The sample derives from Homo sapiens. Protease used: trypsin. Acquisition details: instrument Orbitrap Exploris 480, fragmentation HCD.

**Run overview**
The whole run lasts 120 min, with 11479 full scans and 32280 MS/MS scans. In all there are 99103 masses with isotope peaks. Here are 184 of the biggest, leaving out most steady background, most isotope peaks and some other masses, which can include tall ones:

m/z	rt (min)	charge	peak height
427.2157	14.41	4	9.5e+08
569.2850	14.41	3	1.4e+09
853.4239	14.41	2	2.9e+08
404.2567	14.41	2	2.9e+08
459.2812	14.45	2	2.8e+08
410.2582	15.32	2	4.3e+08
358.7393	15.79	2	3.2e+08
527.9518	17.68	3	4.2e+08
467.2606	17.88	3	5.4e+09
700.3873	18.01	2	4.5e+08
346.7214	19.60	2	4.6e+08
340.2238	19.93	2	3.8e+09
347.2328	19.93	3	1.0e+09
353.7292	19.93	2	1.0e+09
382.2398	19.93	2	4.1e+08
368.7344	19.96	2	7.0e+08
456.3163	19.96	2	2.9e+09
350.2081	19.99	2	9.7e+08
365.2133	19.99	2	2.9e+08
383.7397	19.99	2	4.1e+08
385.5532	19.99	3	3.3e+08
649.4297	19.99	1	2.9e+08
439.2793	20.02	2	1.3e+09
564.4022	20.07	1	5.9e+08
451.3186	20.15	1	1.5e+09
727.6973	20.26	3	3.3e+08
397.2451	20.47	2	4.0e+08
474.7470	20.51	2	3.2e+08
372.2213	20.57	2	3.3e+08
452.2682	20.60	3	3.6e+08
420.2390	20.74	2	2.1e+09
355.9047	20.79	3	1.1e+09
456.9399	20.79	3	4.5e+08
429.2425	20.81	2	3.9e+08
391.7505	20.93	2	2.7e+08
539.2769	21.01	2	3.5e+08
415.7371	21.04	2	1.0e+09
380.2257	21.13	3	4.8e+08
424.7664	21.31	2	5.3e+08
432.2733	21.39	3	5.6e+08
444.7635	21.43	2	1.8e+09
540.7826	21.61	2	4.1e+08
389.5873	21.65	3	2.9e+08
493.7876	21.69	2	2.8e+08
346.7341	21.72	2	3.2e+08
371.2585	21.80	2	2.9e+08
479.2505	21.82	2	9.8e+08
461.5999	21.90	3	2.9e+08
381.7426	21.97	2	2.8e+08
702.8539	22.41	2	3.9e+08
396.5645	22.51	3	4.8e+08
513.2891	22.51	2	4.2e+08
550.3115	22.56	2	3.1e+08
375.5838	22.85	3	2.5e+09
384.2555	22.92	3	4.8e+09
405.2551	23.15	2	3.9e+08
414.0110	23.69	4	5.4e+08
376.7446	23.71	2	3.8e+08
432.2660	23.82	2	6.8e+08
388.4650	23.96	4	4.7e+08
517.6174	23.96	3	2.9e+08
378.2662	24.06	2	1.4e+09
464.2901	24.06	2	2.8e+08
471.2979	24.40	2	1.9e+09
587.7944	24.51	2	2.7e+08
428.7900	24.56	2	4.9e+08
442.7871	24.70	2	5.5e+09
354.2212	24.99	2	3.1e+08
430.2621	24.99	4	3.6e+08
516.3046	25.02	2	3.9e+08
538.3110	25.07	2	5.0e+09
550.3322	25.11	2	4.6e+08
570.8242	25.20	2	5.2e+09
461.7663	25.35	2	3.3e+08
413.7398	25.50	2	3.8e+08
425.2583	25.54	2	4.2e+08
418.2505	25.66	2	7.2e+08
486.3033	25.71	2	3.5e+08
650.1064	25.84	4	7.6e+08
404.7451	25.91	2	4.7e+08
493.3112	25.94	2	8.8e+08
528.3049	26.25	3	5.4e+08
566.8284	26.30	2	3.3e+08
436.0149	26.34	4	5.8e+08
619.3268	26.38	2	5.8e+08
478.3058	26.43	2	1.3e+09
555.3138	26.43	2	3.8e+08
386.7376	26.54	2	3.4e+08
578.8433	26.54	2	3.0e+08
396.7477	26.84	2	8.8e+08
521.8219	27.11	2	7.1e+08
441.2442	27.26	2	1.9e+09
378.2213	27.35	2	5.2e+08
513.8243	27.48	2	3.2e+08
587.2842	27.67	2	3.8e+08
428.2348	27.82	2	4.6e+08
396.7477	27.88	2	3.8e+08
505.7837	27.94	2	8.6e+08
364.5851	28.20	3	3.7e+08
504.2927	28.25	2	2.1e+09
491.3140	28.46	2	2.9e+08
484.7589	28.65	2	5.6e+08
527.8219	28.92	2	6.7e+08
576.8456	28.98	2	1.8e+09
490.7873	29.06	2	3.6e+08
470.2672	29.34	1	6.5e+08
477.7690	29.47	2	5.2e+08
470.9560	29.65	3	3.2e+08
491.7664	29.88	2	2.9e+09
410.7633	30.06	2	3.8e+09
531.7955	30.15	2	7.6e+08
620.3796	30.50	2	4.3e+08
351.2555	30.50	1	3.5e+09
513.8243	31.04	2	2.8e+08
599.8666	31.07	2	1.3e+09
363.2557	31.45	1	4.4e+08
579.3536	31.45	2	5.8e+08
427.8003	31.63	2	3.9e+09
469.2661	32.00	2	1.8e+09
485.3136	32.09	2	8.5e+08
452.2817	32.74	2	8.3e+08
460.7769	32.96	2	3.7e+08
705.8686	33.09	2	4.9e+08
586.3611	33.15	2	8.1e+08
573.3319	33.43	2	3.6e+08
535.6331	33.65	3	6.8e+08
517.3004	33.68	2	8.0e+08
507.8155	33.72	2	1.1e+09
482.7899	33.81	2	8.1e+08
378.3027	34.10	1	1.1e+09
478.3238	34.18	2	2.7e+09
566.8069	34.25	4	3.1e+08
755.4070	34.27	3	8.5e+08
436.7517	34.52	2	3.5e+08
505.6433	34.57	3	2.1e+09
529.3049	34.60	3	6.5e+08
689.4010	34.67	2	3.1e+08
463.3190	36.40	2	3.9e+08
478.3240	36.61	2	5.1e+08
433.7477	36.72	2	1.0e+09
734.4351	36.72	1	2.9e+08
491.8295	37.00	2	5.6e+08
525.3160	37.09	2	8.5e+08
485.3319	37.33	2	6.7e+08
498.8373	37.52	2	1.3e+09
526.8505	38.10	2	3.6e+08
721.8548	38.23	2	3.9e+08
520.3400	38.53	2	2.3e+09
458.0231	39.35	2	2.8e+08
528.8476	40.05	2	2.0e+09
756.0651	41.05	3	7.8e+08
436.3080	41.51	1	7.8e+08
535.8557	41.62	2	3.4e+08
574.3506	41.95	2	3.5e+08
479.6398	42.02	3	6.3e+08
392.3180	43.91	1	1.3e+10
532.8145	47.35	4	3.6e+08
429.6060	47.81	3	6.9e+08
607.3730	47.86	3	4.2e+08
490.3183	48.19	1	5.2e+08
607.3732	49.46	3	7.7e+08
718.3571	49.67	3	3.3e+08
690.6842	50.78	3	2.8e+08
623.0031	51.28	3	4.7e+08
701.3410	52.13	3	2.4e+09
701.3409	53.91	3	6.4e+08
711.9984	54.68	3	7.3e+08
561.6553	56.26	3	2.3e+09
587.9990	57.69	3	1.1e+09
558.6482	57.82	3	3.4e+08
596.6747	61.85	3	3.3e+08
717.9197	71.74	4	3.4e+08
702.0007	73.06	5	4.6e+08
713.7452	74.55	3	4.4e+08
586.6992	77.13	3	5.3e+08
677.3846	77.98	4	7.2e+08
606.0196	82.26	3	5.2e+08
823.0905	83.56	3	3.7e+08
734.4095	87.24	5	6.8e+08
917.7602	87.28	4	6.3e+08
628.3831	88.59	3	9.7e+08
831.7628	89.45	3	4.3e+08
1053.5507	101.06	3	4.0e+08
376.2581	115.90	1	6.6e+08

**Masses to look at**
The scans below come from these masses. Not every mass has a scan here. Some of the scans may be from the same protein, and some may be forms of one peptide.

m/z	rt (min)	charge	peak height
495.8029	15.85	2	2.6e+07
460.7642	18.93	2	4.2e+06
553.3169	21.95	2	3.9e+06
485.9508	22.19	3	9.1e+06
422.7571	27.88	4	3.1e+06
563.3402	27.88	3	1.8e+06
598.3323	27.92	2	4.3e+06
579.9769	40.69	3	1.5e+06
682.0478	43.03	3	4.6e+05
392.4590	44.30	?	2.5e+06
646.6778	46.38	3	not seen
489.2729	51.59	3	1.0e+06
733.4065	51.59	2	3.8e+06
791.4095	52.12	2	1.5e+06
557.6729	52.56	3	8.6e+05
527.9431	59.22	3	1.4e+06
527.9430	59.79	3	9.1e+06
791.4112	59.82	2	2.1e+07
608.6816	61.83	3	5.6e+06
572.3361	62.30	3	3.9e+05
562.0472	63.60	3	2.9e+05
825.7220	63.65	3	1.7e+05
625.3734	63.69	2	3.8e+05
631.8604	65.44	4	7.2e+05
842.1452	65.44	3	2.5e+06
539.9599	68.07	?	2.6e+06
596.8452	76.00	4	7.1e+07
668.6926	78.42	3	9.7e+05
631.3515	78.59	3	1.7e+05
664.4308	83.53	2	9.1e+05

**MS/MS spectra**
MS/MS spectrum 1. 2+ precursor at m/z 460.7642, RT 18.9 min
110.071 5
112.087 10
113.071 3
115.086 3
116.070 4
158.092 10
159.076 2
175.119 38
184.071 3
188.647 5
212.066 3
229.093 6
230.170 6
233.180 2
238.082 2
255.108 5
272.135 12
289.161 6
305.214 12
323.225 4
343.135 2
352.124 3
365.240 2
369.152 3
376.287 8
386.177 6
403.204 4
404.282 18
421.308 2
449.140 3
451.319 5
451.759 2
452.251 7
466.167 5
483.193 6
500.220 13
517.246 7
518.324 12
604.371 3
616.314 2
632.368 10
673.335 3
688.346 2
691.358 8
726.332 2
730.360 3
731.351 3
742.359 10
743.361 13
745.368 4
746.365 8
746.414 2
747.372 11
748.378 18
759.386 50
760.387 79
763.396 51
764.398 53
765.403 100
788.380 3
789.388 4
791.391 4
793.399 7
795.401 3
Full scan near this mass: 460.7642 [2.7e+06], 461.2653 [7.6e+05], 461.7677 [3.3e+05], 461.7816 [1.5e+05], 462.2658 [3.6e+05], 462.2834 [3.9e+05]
Candidates, best first:
#1 (tmtpro)-VNGGGGR (leaning, 75%)
#2 another sequence or form (doubtful, 25%)
Ion assignments: 112.087 -> immonium R-NH3, 158.092 -> y1-NH3+, 175.119 -> y1+, 229.093 -> internal NGG, 272.135 -> y3-NH3+, 289.161 -> y3+, 305.214 -> tag ion, 376.287 -> a1+, 386.177 -> y5-NH3+, 403.204 -> y5+, 404.282 -> b1+, 451.759 -> precursor-H2O++, 452.251 -> precursor-NH3++, 500.220 -> y6-NH3+, 517.246 -> y6+, 518.324 -> b2+, 604.371 -> a4+, 632.368 -> b4+, 746.414 -> b6+

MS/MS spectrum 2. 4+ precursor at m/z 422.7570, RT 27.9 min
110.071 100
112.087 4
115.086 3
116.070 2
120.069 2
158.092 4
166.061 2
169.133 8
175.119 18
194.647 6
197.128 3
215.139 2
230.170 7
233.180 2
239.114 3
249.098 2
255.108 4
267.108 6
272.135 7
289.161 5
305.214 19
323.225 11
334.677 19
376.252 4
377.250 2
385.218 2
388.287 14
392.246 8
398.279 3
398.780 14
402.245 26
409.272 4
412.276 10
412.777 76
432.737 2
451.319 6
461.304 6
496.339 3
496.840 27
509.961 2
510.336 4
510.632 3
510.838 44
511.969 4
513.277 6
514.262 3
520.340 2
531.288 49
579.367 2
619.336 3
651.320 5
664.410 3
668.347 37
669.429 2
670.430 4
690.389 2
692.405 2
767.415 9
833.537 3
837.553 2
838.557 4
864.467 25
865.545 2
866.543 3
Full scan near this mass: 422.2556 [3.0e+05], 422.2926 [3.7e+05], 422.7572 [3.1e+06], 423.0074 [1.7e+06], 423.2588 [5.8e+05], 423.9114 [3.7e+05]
Candidates, best first:
#1 (tmtpro)-SK(tmtpro)PVHELNR (confident, 99%)
Ion assignments: 110.071 -> immonium H, 112.087 -> immonium R-NH3, 158.092 -> y1-NH3+, 169.133 -> internal PV-CO, 175.119 -> y1+, 197.128 -> internal PV, 239.114 -> internal HE-CO, 249.098 -> internal HE-H2O, 267.108 -> internal HE, 272.135 -> y2-NH3+, 289.161 -> y2+, 305.214 -> tag ion, 334.677 -> y5++, 385.218 -> y3-NH3+, 392.246 -> b1+, 402.245 -> y3+, 412.777 -> b2++, 432.737 -> y7++, 461.304 -> b3++, 510.838 -> b4++, 513.277 -> y4-H2O+, 514.262 -> y4-NH3+, 531.288 -> y4+, 579.367 -> b5++, 651.320 -> y5-NH3+, 668.347 -> y5+, 767.415 -> y6+, 864.467 -> y7+

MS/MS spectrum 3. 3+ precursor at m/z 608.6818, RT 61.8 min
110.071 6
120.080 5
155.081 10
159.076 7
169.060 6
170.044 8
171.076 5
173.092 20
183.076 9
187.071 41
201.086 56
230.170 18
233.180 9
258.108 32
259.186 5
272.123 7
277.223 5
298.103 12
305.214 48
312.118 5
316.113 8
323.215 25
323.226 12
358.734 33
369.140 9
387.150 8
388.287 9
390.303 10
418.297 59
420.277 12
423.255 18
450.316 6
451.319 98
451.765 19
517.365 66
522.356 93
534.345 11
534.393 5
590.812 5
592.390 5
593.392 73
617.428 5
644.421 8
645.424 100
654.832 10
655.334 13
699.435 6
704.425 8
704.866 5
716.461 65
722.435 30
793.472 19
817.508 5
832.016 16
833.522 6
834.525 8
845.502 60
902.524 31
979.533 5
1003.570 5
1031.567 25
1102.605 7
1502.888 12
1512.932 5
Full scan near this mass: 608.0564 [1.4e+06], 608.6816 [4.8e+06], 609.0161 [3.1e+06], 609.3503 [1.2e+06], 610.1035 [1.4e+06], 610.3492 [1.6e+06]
Candidates, best first:
#1 (tmtpro)-IVQAEGEAEAAK(tmtpro) (confident, 99%)
Ion assignments: 159.076 -> internal EG-CO, 169.060 -> internal EG-H2O, 173.092 -> internal AE-CO, 183.076 -> internal AE-H2O, 187.071 -> internal EG, 201.086 -> internal AE, 258.108 -> internal AEG, 272.123 -> internal AEA, 298.103 -> internal EGE-H2O, 305.214 -> tag ion, 316.113 -> internal EGE, 387.150 -> internal AEGE, 390.303 -> a1+, 418.297 -> b1+, 451.319 -> y1+, 517.365 -> b2+, 522.356 -> y2+, 593.392 -> y3+, 617.428 -> a3+, 645.424 -> b3+, 699.435 -> b4-NH3+, 704.425 -> y4-H2O+, 716.461 -> b4+, 722.435 -> y4+, 793.472 -> y5+, 817.508 -> a5+, 845.502 -> b5+, 902.524 -> b6+, 979.533 -> y7+, 1003.570 -> a7+, 1031.567 -> b7+, 1102.605 -> b8+

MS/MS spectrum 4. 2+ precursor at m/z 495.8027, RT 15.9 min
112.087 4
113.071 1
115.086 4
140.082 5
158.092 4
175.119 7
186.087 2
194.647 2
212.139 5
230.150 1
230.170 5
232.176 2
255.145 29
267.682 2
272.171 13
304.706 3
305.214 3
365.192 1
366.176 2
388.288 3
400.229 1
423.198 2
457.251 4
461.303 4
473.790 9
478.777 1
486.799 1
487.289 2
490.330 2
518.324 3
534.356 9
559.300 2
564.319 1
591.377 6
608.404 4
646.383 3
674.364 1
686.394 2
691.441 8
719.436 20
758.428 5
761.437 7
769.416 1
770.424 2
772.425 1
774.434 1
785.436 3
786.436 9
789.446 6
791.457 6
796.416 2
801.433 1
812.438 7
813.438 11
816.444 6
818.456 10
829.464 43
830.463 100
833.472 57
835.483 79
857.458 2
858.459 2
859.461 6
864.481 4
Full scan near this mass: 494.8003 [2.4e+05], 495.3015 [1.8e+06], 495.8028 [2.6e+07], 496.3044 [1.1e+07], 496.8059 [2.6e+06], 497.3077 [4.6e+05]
Candidates, best first: unassigned

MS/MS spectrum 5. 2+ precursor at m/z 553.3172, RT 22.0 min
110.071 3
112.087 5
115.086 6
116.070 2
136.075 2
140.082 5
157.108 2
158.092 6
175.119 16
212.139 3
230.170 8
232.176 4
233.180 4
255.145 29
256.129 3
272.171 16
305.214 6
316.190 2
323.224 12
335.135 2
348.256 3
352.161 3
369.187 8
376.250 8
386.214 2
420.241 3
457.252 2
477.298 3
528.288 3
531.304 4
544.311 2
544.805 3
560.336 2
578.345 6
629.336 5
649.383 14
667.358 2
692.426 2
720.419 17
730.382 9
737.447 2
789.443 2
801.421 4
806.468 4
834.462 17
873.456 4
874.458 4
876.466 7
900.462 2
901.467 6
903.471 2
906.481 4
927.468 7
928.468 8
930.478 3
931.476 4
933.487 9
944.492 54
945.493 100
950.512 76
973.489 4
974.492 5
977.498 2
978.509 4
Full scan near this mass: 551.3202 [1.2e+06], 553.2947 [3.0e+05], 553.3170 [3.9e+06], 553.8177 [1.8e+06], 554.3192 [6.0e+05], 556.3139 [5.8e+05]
Candidates, best first:
#1 (tmtpro)-ATTAANPR (confident, 99%)
Ion assignments: 112.087 -> immonium R-NH3, 157.108 -> y1-H2O+, 158.092 -> y1-NH3+, 175.119 -> y1+, 255.145 -> y2-NH3+, 272.171 -> y2+, 305.214 -> tag ion, 348.256 -> a1+, 369.187 -> y3-NH3+, 376.250 -> b1+, 386.214 -> y3+, 457.252 -> y4+, 477.298 -> b2+, 528.288 -> y5+, 544.311 -> precursor-H2O++, 544.805 -> precursor-NH3++, 560.336 -> b3-H2O+, 578.345 -> b3+, 629.336 -> y6+, 649.383 -> b4+, 692.426 -> a5+, 720.419 -> b5+, 730.382 -> y7+, 806.468 -> a6+, 834.462 -> b6+

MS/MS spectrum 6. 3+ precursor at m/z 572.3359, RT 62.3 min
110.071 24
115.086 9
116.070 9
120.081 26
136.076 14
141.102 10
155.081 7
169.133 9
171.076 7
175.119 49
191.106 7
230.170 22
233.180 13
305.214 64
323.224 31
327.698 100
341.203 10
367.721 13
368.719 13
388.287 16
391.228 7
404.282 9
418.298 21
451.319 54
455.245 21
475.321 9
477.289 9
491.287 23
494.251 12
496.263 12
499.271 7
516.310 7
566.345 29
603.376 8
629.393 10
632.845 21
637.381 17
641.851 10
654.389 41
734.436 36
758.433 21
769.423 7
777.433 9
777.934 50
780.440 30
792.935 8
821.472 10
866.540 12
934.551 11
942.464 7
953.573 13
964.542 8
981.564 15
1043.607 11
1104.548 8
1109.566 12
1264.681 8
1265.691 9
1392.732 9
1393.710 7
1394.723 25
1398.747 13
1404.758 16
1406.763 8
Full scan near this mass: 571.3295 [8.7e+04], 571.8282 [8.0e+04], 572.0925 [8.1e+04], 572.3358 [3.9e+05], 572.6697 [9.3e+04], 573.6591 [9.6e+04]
Candidates, best first:
#1 (tmtpro)-GLPAPGPSPADK(tmtpro) (confident, 98%)
Ion assignments: 305.214 -> tag ion, 367.721 -> y4++, 451.319 -> y1+, 475.321 -> b2+, 566.345 -> y2+, 637.381 -> y3+, 734.436 -> y4+, 821.472 -> y5+, 953.573 -> a8+, 981.564 -> b8+, 1264.681 -> b11+, 1265.691 -> b11+ isotope

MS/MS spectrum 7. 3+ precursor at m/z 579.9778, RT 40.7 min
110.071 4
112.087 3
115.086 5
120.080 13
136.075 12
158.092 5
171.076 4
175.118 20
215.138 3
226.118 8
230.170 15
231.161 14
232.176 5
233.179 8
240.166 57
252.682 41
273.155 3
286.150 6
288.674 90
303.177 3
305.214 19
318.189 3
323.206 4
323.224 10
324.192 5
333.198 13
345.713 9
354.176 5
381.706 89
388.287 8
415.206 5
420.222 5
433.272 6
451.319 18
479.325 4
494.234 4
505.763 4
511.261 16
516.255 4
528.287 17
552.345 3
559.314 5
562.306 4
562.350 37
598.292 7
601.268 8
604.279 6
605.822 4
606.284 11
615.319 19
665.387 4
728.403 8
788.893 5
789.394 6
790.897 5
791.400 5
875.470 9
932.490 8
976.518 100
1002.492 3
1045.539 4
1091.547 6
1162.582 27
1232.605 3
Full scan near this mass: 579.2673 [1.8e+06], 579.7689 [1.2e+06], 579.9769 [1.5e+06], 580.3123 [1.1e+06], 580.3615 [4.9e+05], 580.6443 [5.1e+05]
Candidates, best first:
#1 (tmtpro)-RN(deam)AN(deam)TFISPQQR (confident, 99%)
Ion assignments: 112.087 -> immonium R-NH3, 120.080 -> immonium F, 158.092 -> y1-NH3+, 175.118 -> y1+, 226.118 -> internal PQ, 231.161 -> b1++, 286.150 -> y2-NH3+, 288.674 -> b2++, 303.177 -> y2+, 305.214 -> tag ion, 324.192 -> b3++, 354.176 -> internal PQQ, 381.706 -> b4++, 505.763 -> b6++, 511.261 -> y4-NH3+, 528.287 -> y4+, 559.314 -> b2-NH3+, 562.306 -> b7++, 598.292 -> y5-NH3+, 605.822 -> b8++, 615.319 -> y5+, 728.403 -> y6+, 875.470 -> y7+, 976.518 -> y8+, 1091.547 -> y9+, 1162.582 -> y10+

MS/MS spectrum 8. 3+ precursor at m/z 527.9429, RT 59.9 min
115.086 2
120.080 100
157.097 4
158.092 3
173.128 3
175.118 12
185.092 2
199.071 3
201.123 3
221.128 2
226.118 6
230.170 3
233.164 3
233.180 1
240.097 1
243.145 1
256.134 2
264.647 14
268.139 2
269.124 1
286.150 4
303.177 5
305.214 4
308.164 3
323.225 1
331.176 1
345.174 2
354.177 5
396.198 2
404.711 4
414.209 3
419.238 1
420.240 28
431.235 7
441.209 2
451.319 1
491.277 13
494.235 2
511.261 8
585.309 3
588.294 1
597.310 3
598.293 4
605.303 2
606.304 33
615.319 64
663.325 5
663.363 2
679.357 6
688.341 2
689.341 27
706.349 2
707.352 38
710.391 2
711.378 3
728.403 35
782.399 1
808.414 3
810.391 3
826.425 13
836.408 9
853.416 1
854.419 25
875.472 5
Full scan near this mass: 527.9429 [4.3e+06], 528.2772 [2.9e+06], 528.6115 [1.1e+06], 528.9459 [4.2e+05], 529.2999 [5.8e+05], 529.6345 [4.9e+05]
Against scan 7, the neutral mass is about 156.10 Da lighter. Shared peaks include that scan's y1+, y2+, y5+, y6+ and y7+.
Candidates, best first:
#1 (tmtpro)-N(deam)AN(deam)TFISPQQR (confident, 99%)
Ion assignments: 120.080 -> immonium F, 157.097 -> internal SP-CO, 158.092 -> y1-NH3+, 173.128 -> internal IS-CO, 175.118 -> y1+, 185.092 -> internal SP, 201.123 -> internal IS, 226.118 -> internal PQ, 256.134 -> y4-NH3++, 264.647 -> y4++, 286.150 -> y2-NH3+, 303.177 -> y2+, 305.214 -> tag ion, 308.164 -> y5++, 354.177 -> internal PQQ, 414.209 -> y3-NH3+, 420.240 -> b1+, 431.235 -> y3+, 441.209 -> internal SPQQ, 491.277 -> b2+, 511.261 -> y4-NH3+, 588.294 -> b3-H2O+, 597.310 -> y5-H2O+, 598.293 -> y5-NH3+, 606.304 -> b3+, 615.319 -> y5+, 679.357 -> a4+, 689.341 -> b4-H2O+, 707.352 -> b4+, 710.391 -> y6-H2O+, 711.378 -> y6-NH3+, 728.403 -> y6+, 826.425 -> a5+, 836.408 -> b5-H2O+, 854.419 -> b5+, 875.472 -> y7+

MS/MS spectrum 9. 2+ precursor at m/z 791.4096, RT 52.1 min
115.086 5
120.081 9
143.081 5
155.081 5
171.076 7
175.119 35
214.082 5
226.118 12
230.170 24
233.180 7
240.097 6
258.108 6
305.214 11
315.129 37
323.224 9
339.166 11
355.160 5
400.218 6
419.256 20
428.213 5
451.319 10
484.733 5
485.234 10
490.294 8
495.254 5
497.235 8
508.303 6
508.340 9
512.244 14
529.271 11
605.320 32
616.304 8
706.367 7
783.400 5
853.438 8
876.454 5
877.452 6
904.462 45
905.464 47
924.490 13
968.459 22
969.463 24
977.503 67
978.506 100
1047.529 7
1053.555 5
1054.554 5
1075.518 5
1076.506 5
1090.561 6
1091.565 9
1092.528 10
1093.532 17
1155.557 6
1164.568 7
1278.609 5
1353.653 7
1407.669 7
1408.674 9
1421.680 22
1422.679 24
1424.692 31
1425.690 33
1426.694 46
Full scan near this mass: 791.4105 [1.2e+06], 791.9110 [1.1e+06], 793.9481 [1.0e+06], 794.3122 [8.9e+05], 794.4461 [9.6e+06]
Candidates, best first:
#1 (tmtpro)-NAN(deam)TFISPQQ(deam)R (leaning, 75%)
#2 (tmtpro)-NAN(deam)TFISPQ(deam)QR (doubtful, 20%)
Ion assignments, assuming the first: 120.081 -> immonium F, 175.119 -> y1+, 305.214 -> tag ion, 355.160 -> internal PQQ(deam), 419.256 -> b1+, 490.294 -> b2+, 512.244 -> y4-NH3+, 529.271 -> y4+, 605.320 -> b3+, 616.304 -> y5+, 706.367 -> b4+, 853.438 -> b5+, 876.454 -> y7+, 977.503 -> y8+, 1053.555 -> b7+, 1054.554 -> b7+ isotope, 1092.528 -> y9+

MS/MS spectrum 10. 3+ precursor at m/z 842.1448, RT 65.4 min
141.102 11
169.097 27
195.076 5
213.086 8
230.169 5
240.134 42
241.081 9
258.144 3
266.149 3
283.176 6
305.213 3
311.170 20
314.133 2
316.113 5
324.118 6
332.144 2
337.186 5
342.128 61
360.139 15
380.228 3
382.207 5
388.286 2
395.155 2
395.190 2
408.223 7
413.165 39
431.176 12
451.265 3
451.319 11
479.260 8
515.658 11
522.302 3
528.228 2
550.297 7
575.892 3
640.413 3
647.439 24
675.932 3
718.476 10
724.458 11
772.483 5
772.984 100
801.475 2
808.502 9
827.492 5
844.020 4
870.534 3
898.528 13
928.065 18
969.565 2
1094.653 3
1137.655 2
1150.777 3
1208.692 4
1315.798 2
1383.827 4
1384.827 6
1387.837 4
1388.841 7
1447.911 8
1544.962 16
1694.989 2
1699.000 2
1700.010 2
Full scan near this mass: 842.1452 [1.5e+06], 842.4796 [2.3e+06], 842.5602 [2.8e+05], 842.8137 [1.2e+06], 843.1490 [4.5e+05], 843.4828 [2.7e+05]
Candidates, best first:
#1 (ac)-SETAPAAPAAAPPAEK(tmtpro)APVK(tmtpro) (confident, 99%)
Ion assignments: 141.102 -> internal AP-CO, 169.097 -> internal AP, 240.134 -> internal APA, 241.081 -> b2-H2O+, 266.149 -> internal APP, 305.213 -> tag ion, 311.170 -> internal APAA, 332.144 -> a3+, 337.186 -> internal PAAP, 342.128 -> b3-H2O+, 360.139 -> b3+, 395.190 -> internal PPAE, 408.223 -> internal PAAPA, 413.165 -> b4-H2O+, 431.176 -> b4+, 451.319 -> y1+, 479.260 -> internal PAAPAA, 528.228 -> b5+, 575.892 -> y5++, 640.413 -> y6++, 647.439 -> y3+, 675.932 -> y7++, 718.476 -> y4+, 724.458 -> y8++, 772.984 -> y9++, 801.475 -> internal PAEK(tmtpro)A, 808.502 -> y10++, 827.492 -> internal PPAEK(tmtpro), 844.020 -> y11++, 870.534 -> y12-H2O++, 898.528 -> internal PPAEK(tmtpro)A, 928.065 -> y13++, 1150.777 -> y5+, 1447.911 -> y8+, 1544.962 -> y9+

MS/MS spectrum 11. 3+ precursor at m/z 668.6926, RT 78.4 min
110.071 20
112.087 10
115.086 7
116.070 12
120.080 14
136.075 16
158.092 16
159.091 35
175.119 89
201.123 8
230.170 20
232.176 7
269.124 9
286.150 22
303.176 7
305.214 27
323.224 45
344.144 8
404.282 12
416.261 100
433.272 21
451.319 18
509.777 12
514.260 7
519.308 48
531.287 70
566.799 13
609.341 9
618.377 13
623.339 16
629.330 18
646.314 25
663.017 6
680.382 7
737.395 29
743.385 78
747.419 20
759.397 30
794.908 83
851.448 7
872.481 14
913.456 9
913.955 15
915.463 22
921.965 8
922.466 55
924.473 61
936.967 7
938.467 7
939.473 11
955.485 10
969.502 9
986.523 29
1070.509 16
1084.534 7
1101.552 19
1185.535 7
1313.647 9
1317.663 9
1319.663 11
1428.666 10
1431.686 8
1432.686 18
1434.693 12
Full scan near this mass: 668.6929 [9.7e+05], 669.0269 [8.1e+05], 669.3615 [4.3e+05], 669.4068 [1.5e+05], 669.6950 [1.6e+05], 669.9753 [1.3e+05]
Candidates, best first:
#1 (tmtpro)-VDVERDNLLDDLQR (confident, 99%)
Ion assignments: 112.087 -> immonium R-NH3, 158.092 -> y1-NH3+, 175.119 -> y1+, 286.150 -> y2-NH3+, 303.176 -> y2+, 305.214 -> tag ion, 344.144 -> internal DVE, 404.282 -> b1+, 416.261 -> y3+, 509.777 -> b6++, 514.260 -> y4-NH3+, 519.308 -> b2+, 531.287 -> y4+, 566.799 -> b7++, 618.377 -> b3+, 623.339 -> b8++, 629.330 -> y10++, 646.314 -> y5+, 663.017 -> precursor-NH3+++, 737.395 -> b10++, 743.385 -> y12++, 747.419 -> b4+, 759.397 -> y6+, 794.908 -> b11++, 851.448 -> b12++, 872.481 -> y7+, 969.502 -> y8-NH3+, 986.523 -> y8+, 1084.534 -> y9-NH3+, 1101.552 -> y9+

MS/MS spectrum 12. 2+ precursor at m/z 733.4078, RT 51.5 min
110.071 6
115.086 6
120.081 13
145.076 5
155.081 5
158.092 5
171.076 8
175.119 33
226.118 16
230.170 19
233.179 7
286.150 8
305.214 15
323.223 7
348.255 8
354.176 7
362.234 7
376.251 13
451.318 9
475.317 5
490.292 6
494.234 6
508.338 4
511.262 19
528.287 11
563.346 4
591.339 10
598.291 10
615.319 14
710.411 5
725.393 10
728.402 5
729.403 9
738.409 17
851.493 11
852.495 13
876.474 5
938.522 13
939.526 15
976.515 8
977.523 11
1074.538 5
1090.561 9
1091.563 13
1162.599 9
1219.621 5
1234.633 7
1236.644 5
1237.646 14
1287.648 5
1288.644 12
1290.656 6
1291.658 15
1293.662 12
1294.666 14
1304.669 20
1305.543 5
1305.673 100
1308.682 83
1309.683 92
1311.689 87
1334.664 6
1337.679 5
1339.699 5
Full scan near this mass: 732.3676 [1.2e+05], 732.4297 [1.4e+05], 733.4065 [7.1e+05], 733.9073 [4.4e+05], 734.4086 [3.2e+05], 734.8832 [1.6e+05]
Against scan 8, the neutral mass is about 116.01 Da lighter. Recurring here: that scan's y1+, y5+ and y6+. Moved by the same mass: scan 8's b3+ to 490.292 (b2+ here), b4+ to 591.339 (b3+ here), b5+ to 738.409 (b4+ here).
Candidates, best first:
#1 (tmtpro)-ANTFISPQQR (confident, 99%)
Ion assignments: 120.081 -> immonium F, 158.092 -> y1-NH3+, 175.119 -> y1+, 286.150 -> y2-NH3+, 305.214 -> tag ion, 348.255 -> a1+, 354.176 -> internal PQQ, 376.251 -> b1+, 490.292 -> b2+, 511.262 -> y4-NH3+, 528.287 -> y4+, 563.346 -> a3+, 591.339 -> b3+, 598.291 -> y5-NH3+, 615.319 -> y5+, 710.411 -> a4+, 728.402 -> y6+, 738.409 -> b4+, 851.493 -> b5+, 938.522 -> b6+, 939.526 -> b6+ isotope, 976.515 -> y8+, 1090.561 -> y9+

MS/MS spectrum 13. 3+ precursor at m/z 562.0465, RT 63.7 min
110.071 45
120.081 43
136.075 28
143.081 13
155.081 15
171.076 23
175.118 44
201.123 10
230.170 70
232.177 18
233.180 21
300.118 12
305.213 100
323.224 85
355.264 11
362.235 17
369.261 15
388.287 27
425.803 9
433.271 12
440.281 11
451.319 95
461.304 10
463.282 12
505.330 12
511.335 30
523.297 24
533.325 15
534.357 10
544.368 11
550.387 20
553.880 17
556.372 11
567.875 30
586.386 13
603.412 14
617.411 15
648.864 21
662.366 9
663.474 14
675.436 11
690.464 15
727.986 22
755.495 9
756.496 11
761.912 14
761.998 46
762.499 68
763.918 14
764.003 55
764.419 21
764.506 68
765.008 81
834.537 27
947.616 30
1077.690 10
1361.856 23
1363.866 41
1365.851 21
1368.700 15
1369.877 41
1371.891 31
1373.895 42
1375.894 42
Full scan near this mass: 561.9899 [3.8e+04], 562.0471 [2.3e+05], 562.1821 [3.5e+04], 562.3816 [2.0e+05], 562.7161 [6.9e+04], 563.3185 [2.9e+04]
Candidates, best first:
#1 (tmtpro)-K(tmtpro)LGNLVK(tmtpro) (fairly confident, 95%)
Ion assignments: 305.213 -> tag ion, 369.261 -> b1++, 425.803 -> b2++, 451.319 -> y1+, 511.335 -> b4++, 550.387 -> y2+, 556.372 -> precursor-NH3+++, 567.875 -> b5++, 617.411 -> b6++, 663.474 -> y3+, 834.537 -> y5+, 947.616 -> y6+

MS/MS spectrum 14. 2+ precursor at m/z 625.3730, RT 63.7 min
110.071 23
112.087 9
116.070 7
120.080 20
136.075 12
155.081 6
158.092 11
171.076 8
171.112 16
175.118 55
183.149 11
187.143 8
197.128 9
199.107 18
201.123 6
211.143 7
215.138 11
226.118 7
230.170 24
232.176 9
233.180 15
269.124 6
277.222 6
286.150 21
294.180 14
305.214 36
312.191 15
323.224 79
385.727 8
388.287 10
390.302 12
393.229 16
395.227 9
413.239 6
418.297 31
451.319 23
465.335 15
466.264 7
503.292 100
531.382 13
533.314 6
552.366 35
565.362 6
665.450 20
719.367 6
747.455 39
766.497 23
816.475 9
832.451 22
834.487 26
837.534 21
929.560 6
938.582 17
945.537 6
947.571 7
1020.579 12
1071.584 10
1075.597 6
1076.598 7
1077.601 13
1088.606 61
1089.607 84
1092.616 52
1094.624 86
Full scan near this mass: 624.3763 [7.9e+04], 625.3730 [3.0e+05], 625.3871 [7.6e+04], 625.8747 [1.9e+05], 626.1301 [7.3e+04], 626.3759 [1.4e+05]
Candidates, best first:
#1 (tmtpro)-ILTDSIQR (confident, 99%)
Ion assignments: 112.087 -> immonium R-NH3, 158.092 -> y1-NH3+, 175.118 -> y1+, 286.150 -> y2-NH3+, 305.214 -> tag ion, 390.302 -> a1+, 418.297 -> b1+, 503.292 -> y4+, 531.382 -> b2+, 719.367 -> y6+, 747.455 -> b4+, 816.475 -> b5-H2O+, 832.451 -> y7+, 834.487 -> b5+, 929.560 -> b6-H2O+, 947.571 -> b6+

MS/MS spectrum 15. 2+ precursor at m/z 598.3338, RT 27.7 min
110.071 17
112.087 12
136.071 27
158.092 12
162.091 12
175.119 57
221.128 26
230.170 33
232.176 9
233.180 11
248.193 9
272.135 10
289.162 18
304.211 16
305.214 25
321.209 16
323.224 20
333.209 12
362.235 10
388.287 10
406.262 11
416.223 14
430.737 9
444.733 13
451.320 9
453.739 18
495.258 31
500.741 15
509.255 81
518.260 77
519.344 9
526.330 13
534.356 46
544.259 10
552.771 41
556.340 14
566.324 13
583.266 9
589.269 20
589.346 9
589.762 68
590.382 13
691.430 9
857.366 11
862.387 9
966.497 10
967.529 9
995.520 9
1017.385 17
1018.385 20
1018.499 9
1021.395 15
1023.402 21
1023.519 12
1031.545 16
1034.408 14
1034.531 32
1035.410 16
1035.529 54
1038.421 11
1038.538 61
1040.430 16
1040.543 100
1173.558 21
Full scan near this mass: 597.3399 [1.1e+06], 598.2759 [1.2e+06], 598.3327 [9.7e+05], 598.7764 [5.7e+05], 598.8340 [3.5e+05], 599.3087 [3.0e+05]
Candidates, best first:
#1 (tmtpro)-TIATSQ(deam)NR (fairly confident, 85%)
#2 another sequence or form (doubtful, 15%)
Ion assignments: 112.087 -> immonium R-NH3, 158.092 -> y1-NH3+, 175.119 -> y1+, 272.135 -> y2-NH3+, 289.162 -> y2+, 305.214 -> tag ion, 406.262 -> b1+, 519.344 -> b2+, 590.382 -> b3+, 691.430 -> b4+

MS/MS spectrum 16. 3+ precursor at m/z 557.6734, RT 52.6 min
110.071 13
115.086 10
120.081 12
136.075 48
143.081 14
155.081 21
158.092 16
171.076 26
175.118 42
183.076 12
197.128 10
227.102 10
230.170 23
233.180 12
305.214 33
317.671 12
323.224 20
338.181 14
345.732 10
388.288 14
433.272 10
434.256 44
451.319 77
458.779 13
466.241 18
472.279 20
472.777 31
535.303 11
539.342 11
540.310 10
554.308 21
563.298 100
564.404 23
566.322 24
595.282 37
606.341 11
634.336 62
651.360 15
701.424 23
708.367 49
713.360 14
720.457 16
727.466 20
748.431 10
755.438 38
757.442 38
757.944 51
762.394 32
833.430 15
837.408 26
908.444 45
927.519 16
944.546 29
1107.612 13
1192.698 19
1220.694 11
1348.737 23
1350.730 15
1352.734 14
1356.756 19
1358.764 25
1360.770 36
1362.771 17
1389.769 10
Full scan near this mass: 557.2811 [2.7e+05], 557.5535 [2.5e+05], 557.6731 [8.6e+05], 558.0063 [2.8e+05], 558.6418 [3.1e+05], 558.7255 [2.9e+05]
Candidates, best first:
#1 (tmtpro)-RIGSPEYIK(tmtpro) (fairly confident, 85%)
#2 another sequence or form (doubtful, 15%)
Ion assignments: 136.075 -> immonium Y, 305.214 -> tag ion, 451.319 -> y1+, 472.777 -> b6++, 540.310 -> y7-H2O++, 554.308 -> b7++, 564.404 -> y2+, 701.424 -> b4-NH3+, 727.466 -> y3+, 927.519 -> b6-NH3+, 944.546 -> b6+, 1107.612 -> b7+, 1192.698 -> y8-H2O+, 1220.694 -> b8+

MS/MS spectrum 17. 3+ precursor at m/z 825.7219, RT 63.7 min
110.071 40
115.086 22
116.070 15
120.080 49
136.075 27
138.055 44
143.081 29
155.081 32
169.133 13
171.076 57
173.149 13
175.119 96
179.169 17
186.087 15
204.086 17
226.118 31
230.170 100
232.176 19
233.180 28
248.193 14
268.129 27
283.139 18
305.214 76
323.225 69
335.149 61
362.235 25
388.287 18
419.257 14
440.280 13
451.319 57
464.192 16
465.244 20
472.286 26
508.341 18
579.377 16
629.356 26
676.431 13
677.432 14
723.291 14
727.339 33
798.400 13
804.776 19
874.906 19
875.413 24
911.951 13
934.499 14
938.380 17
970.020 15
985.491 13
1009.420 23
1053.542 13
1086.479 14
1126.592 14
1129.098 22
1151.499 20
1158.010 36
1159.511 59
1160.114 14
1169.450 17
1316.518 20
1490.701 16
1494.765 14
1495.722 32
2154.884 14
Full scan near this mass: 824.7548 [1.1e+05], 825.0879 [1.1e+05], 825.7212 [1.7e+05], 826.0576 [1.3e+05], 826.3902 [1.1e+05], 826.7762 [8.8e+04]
Candidates, best first:
#1 (tmtpro)-C(cam)FDK(tmtpro)FC(cam)ANTC(cam)VEC(cam)R (confident, 99%)
Ion assignments: 120.080 -> immonium F, 175.119 -> y1+, 305.214 -> tag ion, 335.149 -> y2+, 464.192 -> y3+, 465.244 -> b1+, 723.291 -> y5+, 727.339 -> b3+, 874.906 -> y11++, 875.413 -> y11++ isotope, 938.380 -> y7+, 1009.420 -> y8+, 1169.450 -> y9+, 1316.518 -> y10+

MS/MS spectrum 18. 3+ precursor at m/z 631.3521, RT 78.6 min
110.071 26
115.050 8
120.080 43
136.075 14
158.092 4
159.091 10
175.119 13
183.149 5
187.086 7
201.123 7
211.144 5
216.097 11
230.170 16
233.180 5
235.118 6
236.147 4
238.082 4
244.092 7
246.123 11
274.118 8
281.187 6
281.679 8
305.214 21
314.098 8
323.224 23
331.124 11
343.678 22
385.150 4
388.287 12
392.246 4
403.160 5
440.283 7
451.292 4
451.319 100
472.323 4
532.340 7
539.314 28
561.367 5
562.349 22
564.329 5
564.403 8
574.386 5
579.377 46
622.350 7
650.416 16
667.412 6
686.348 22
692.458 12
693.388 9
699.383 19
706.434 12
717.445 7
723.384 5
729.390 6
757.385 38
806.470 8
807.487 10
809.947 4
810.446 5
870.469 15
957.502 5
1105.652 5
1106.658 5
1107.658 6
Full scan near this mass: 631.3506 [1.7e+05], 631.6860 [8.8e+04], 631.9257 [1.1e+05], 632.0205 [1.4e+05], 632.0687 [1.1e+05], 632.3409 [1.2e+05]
Candidates, best first:
#1 (tmtpro)-SFM(ox)ALSQDIQK(tmtpro) (confident, 99%)
Ion assignments: 120.080 -> immonium F, 201.123 -> internal LS, 216.097 -> internal SQ, 244.092 -> internal QD, 281.679 -> y2-NH3++, 305.214 -> tag ion, 331.124 -> internal SQD, 392.246 -> b1+, 451.319 -> y1+, 539.314 -> b2+, 561.367 -> y2-H2O+, 562.349 -> y2-NH3+, 579.377 -> y2+, 622.350 -> b3-CH4SO+, 686.348 -> b3+, 692.458 -> y3+, 693.388 -> b4-CH4SO+, 729.390 -> a4+, 757.385 -> b4+, 806.470 -> b5-CH4SO+, 807.487 -> y4+, 870.469 -> b5+, 957.502 -> b6+

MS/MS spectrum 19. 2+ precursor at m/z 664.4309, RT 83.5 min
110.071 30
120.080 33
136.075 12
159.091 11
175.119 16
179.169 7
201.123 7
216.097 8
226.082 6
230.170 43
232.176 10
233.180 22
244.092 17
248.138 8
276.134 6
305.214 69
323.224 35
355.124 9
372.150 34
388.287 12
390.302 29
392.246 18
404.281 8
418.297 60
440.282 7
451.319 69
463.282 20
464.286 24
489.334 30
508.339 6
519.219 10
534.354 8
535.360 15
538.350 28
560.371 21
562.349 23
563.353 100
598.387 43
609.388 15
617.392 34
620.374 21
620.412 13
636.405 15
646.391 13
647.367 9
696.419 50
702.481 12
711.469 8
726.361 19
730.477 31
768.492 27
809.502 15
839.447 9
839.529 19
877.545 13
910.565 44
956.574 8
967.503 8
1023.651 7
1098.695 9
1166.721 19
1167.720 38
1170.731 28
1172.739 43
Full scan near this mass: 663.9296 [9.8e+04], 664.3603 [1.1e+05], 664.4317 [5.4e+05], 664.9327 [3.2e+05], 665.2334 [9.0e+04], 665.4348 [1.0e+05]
Candidates, best first:
#1 (tmtpro)-IAAGIFK(tmtpro) (confident, 99%)
Ion assignments: 120.080 -> immonium F, 305.214 -> tag ion, 390.302 -> a1+, 418.297 -> b1+, 451.319 -> y1+, 489.334 -> b2+, 560.371 -> b3+, 598.387 -> y2+, 617.392 -> b4+, 702.481 -> a5+, 711.469 -> y3+, 730.477 -> b5+, 768.492 -> y4+, 839.529 -> y5+, 877.545 -> b6+, 910.565 -> y6+

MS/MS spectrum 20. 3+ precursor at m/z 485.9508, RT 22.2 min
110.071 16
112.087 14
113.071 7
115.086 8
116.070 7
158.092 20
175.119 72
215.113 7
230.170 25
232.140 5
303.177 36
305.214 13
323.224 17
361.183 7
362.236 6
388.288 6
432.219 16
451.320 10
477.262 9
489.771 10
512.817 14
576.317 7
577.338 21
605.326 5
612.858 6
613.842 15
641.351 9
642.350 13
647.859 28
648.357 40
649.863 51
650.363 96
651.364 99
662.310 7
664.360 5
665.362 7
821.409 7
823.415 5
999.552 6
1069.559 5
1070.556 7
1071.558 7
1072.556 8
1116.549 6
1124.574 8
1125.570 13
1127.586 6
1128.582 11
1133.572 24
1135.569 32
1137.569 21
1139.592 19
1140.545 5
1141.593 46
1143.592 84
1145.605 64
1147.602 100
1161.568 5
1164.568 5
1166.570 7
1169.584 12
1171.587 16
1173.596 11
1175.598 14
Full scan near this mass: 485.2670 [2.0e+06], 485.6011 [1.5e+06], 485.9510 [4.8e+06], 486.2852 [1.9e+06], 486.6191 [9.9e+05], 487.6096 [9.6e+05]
Candidates, best first:
#1 (tmtpro)-GK(tmtpro)TEEAGR (confident, 99%)
Ion assignments: 112.087 -> immonium R-NH3, 158.092 -> y1-NH3+, 175.119 -> y1+, 215.113 -> y2-NH3+, 232.140 -> y2+, 303.177 -> y3+, 305.214 -> tag ion, 362.236 -> b1+, 432.219 -> y4+, 512.817 -> b4++, 577.338 -> b5++, 612.858 -> b6++, 662.310 -> y6+

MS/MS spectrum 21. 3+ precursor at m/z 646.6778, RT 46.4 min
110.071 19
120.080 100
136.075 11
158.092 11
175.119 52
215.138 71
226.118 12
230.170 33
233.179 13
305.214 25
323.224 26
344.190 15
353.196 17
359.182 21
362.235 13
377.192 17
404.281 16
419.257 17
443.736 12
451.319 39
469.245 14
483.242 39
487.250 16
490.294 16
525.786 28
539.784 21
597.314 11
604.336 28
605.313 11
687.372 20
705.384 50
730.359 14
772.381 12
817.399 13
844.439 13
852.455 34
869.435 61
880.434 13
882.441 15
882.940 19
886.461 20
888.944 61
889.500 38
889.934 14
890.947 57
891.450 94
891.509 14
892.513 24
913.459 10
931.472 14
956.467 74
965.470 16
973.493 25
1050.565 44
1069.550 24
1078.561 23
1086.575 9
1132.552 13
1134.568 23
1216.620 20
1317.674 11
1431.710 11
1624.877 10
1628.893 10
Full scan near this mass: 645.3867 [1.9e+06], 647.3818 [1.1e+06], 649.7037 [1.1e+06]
Candidates, best first:
#1 (tmtpro)-NANTFISPQQRW(ox)R (fairly confident, 90%)
Ion assignments: 120.080 -> immonium F, 158.092 -> y1-NH3+, 175.119 -> y1+, 305.214 -> tag ion, 359.182 -> y2-H2O+, 377.192 -> y2+, 419.257 -> b1+, 443.736 -> y6++, 487.250 -> y7++, 490.294 -> b2+, 604.336 -> b3+, 687.372 -> b4-H2O+, 705.384 -> b4+, 772.381 -> y5-NH3+, 852.455 -> b5+, 869.435 -> y6-NH3+, 886.461 -> y6+, 956.467 -> y7-NH3+, 973.493 -> y7+, 1069.550 -> y8-NH3+, 1086.575 -> y8+, 1216.620 -> y9-NH3+, 1317.674 -> y10-NH3+, 1431.710 -> y11-NH3+

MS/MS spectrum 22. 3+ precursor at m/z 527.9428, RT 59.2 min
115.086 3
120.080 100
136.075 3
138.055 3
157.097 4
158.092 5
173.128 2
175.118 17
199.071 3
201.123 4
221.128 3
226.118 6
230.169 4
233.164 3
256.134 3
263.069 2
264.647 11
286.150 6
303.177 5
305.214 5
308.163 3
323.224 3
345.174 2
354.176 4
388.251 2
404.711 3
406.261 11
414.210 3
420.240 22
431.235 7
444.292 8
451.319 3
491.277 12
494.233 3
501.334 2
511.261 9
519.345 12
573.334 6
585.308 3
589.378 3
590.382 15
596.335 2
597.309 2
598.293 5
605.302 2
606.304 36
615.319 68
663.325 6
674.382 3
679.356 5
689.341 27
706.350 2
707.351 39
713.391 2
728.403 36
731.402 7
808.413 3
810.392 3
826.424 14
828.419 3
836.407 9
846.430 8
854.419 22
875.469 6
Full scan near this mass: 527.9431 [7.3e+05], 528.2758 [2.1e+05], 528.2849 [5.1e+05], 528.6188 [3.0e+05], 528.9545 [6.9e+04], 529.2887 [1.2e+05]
The same precursor as scan 8. Recurring here: that scan's y1+, y2+, y3+, y4++, y5+, y5++, y6+ and y7+.
Candidates, best first:
#1 (tmtpro)-N(deam)AN(deam)TFISPQQR (confident, 99%)
Ion assignments: 120.080 -> immonium F, 158.092 -> y1-NH3+, 173.128 -> internal IS-CO, 175.118 -> y1+, 201.123 -> internal IS, 226.118 -> internal PQ, 256.134 -> y4-NH3++, 264.647 -> y4++, 286.150 -> y2-NH3+, 303.177 -> y2+, 305.214 -> tag ion, 308.163 -> y5++, 354.176 -> internal PQQ, 414.210 -> y3-NH3+, 420.240 -> b1+, 431.235 -> y3+, 491.277 -> b2+, 511.261 -> y4-NH3+, 597.309 -> y5-H2O+, 598.293 -> y5-NH3+, 606.304 -> b3+, 615.319 -> y5+, 679.356 -> a4+, 689.341 -> b4-H2O+, 707.351 -> b4+, 728.403 -> y6+, 826.424 -> a5+, 836.407 -> b5-H2O+, 854.419 -> b5+, 875.469 -> y7+

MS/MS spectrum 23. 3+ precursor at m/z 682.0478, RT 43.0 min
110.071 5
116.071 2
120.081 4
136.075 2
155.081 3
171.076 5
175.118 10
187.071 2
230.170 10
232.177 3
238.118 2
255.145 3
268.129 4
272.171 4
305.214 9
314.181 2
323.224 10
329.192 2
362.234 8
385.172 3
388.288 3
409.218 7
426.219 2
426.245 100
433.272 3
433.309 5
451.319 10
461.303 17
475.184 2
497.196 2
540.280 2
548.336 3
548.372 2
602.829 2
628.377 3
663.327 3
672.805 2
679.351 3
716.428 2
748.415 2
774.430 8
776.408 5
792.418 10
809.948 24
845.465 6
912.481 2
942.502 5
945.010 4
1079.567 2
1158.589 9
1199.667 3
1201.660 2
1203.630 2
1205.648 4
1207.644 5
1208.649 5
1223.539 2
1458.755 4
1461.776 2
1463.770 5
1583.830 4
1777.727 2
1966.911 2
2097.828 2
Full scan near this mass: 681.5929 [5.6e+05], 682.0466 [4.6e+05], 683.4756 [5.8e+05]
Candidates, best first:
#1 (tmtpro)-GVPGTEPEK(tmtpro)DPGPR (confident, 99%)
Ion assignments: 155.081 -> internal PG, 175.118 -> y1+, 255.145 -> y2-NH3+, 272.171 -> y2+, 305.214 -> tag ion, 329.192 -> y3+, 362.234 -> b1+, 385.172 -> internal PGTE, 409.218 -> y4-NH3+, 426.245 -> y4+, 433.309 -> a2+, 461.303 -> b2+, 548.336 -> internal K(tmtpro)D, 716.428 -> b5+, 774.430 -> internal PEK(tmtpro)D, 792.418 -> y12++, 809.948 -> b10++, 845.465 -> b6+, 1199.667 -> y8+, 1583.830 -> y12+

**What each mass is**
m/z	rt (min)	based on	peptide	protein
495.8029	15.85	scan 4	no label	-
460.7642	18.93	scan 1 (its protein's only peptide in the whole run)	(tmtpro)-VNGGGGR (uncertain)	SPHK2, if the peptide is right (rests on one peptide)
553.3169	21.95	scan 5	(tmtpro)-ATTAANPR	LGMN
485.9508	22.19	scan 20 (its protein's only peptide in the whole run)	(tmtpro)-GK(tmtpro)TEEAGR	SCUBE3 (rests on one peptide)
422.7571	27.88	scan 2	(tmtpro)-SK(tmtpro)PVHELNR	MGP
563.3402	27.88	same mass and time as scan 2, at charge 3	(tmtpro)-SK(tmtpro)PVHELNR	MGP
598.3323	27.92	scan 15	(tmtpro)-TIATSQ(deam)NR	PHB2
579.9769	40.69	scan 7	(tmtpro)-RN(deam)AN(deam)TFISPQQR	MGP
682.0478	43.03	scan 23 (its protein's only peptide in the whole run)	(tmtpro)-GVPGTEPEK(tmtpro)DPGPR	BLOC1S3 (rests on one peptide)
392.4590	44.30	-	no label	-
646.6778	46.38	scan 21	(tmtpro)-NANTFISPQQRW(ox)R	MGP
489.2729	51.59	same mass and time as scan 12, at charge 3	(tmtpro)-ANTFISPQQR	MGP
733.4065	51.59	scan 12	(tmtpro)-ANTFISPQQR	MGP
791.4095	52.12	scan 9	(tmtpro)-NAN(deam)TFISPQQ(deam)R (site uncertain)	MGP
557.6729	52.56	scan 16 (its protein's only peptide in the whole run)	(tmtpro)-RIGSPEYIK(tmtpro)	EDIL3 (rests on one peptide)
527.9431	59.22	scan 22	(tmtpro)-N(deam)AN(deam)TFISPQQR	MGP
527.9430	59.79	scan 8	(tmtpro)-N(deam)AN(deam)TFISPQQR	MGP
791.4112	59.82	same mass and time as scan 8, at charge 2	(tmtpro)-N(deam)AN(deam)TFISPQQR	MGP
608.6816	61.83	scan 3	(tmtpro)-IVQAEGEAEAAK(tmtpro)	PHB2
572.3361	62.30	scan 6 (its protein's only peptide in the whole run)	(tmtpro)-GLPAPGPSPADK(tmtpro)	WAS (rests on one peptide)
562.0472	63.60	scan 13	(tmtpro)-K(tmtpro)LGNLVK(tmtpro)	BROX
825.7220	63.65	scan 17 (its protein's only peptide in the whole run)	(tmtpro)-C(cam)FDK(tmtpro)FC(cam)ANTC(cam)VEC(cam)R	FHL1 (rests on one peptide)
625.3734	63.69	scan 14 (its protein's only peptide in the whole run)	(tmtpro)-ILTDSIQR	ERMP1 (rests on one peptide)
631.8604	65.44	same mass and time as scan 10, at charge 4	(ac)-SETAPAAPAAAPPAEK(tmtpro)APVK(tmtpro)	H1-2
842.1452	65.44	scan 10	(ac)-SETAPAAPAAAPPAEK(tmtpro)APVK(tmtpro)	H1-2
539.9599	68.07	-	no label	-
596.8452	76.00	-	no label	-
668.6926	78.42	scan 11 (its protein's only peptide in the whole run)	(tmtpro)-VDVERDNLLDDLQR	DES (rests on one peptide)
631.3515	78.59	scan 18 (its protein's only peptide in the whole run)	(tmtpro)-SFM(ox)ALSQDIQK(tmtpro)	CAPRIN1 (rests on one peptide)
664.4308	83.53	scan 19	(tmtpro)-IAAGIFK(tmtpro)	BROX

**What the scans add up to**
- Scans 2, 7, 8, 9, 12, 21 and 22: 5 peptides of Matrix Gla protein (MGP, P08493). These scans cover residues 38-51 and 62-70 of its 103 residues.
- Scans 3 and 15: 2 peptides of Prohibitin-2 (PHB2, Q99623). These scans cover residues 225-236 and 263-270 of its 299 residues.
- Scans 13 and 19: 2 peptides of BRO1 domain-containing protein BROX (BROX, Q5VW32). These scans cover residues 149-155 and 311-317 of its 411 residues.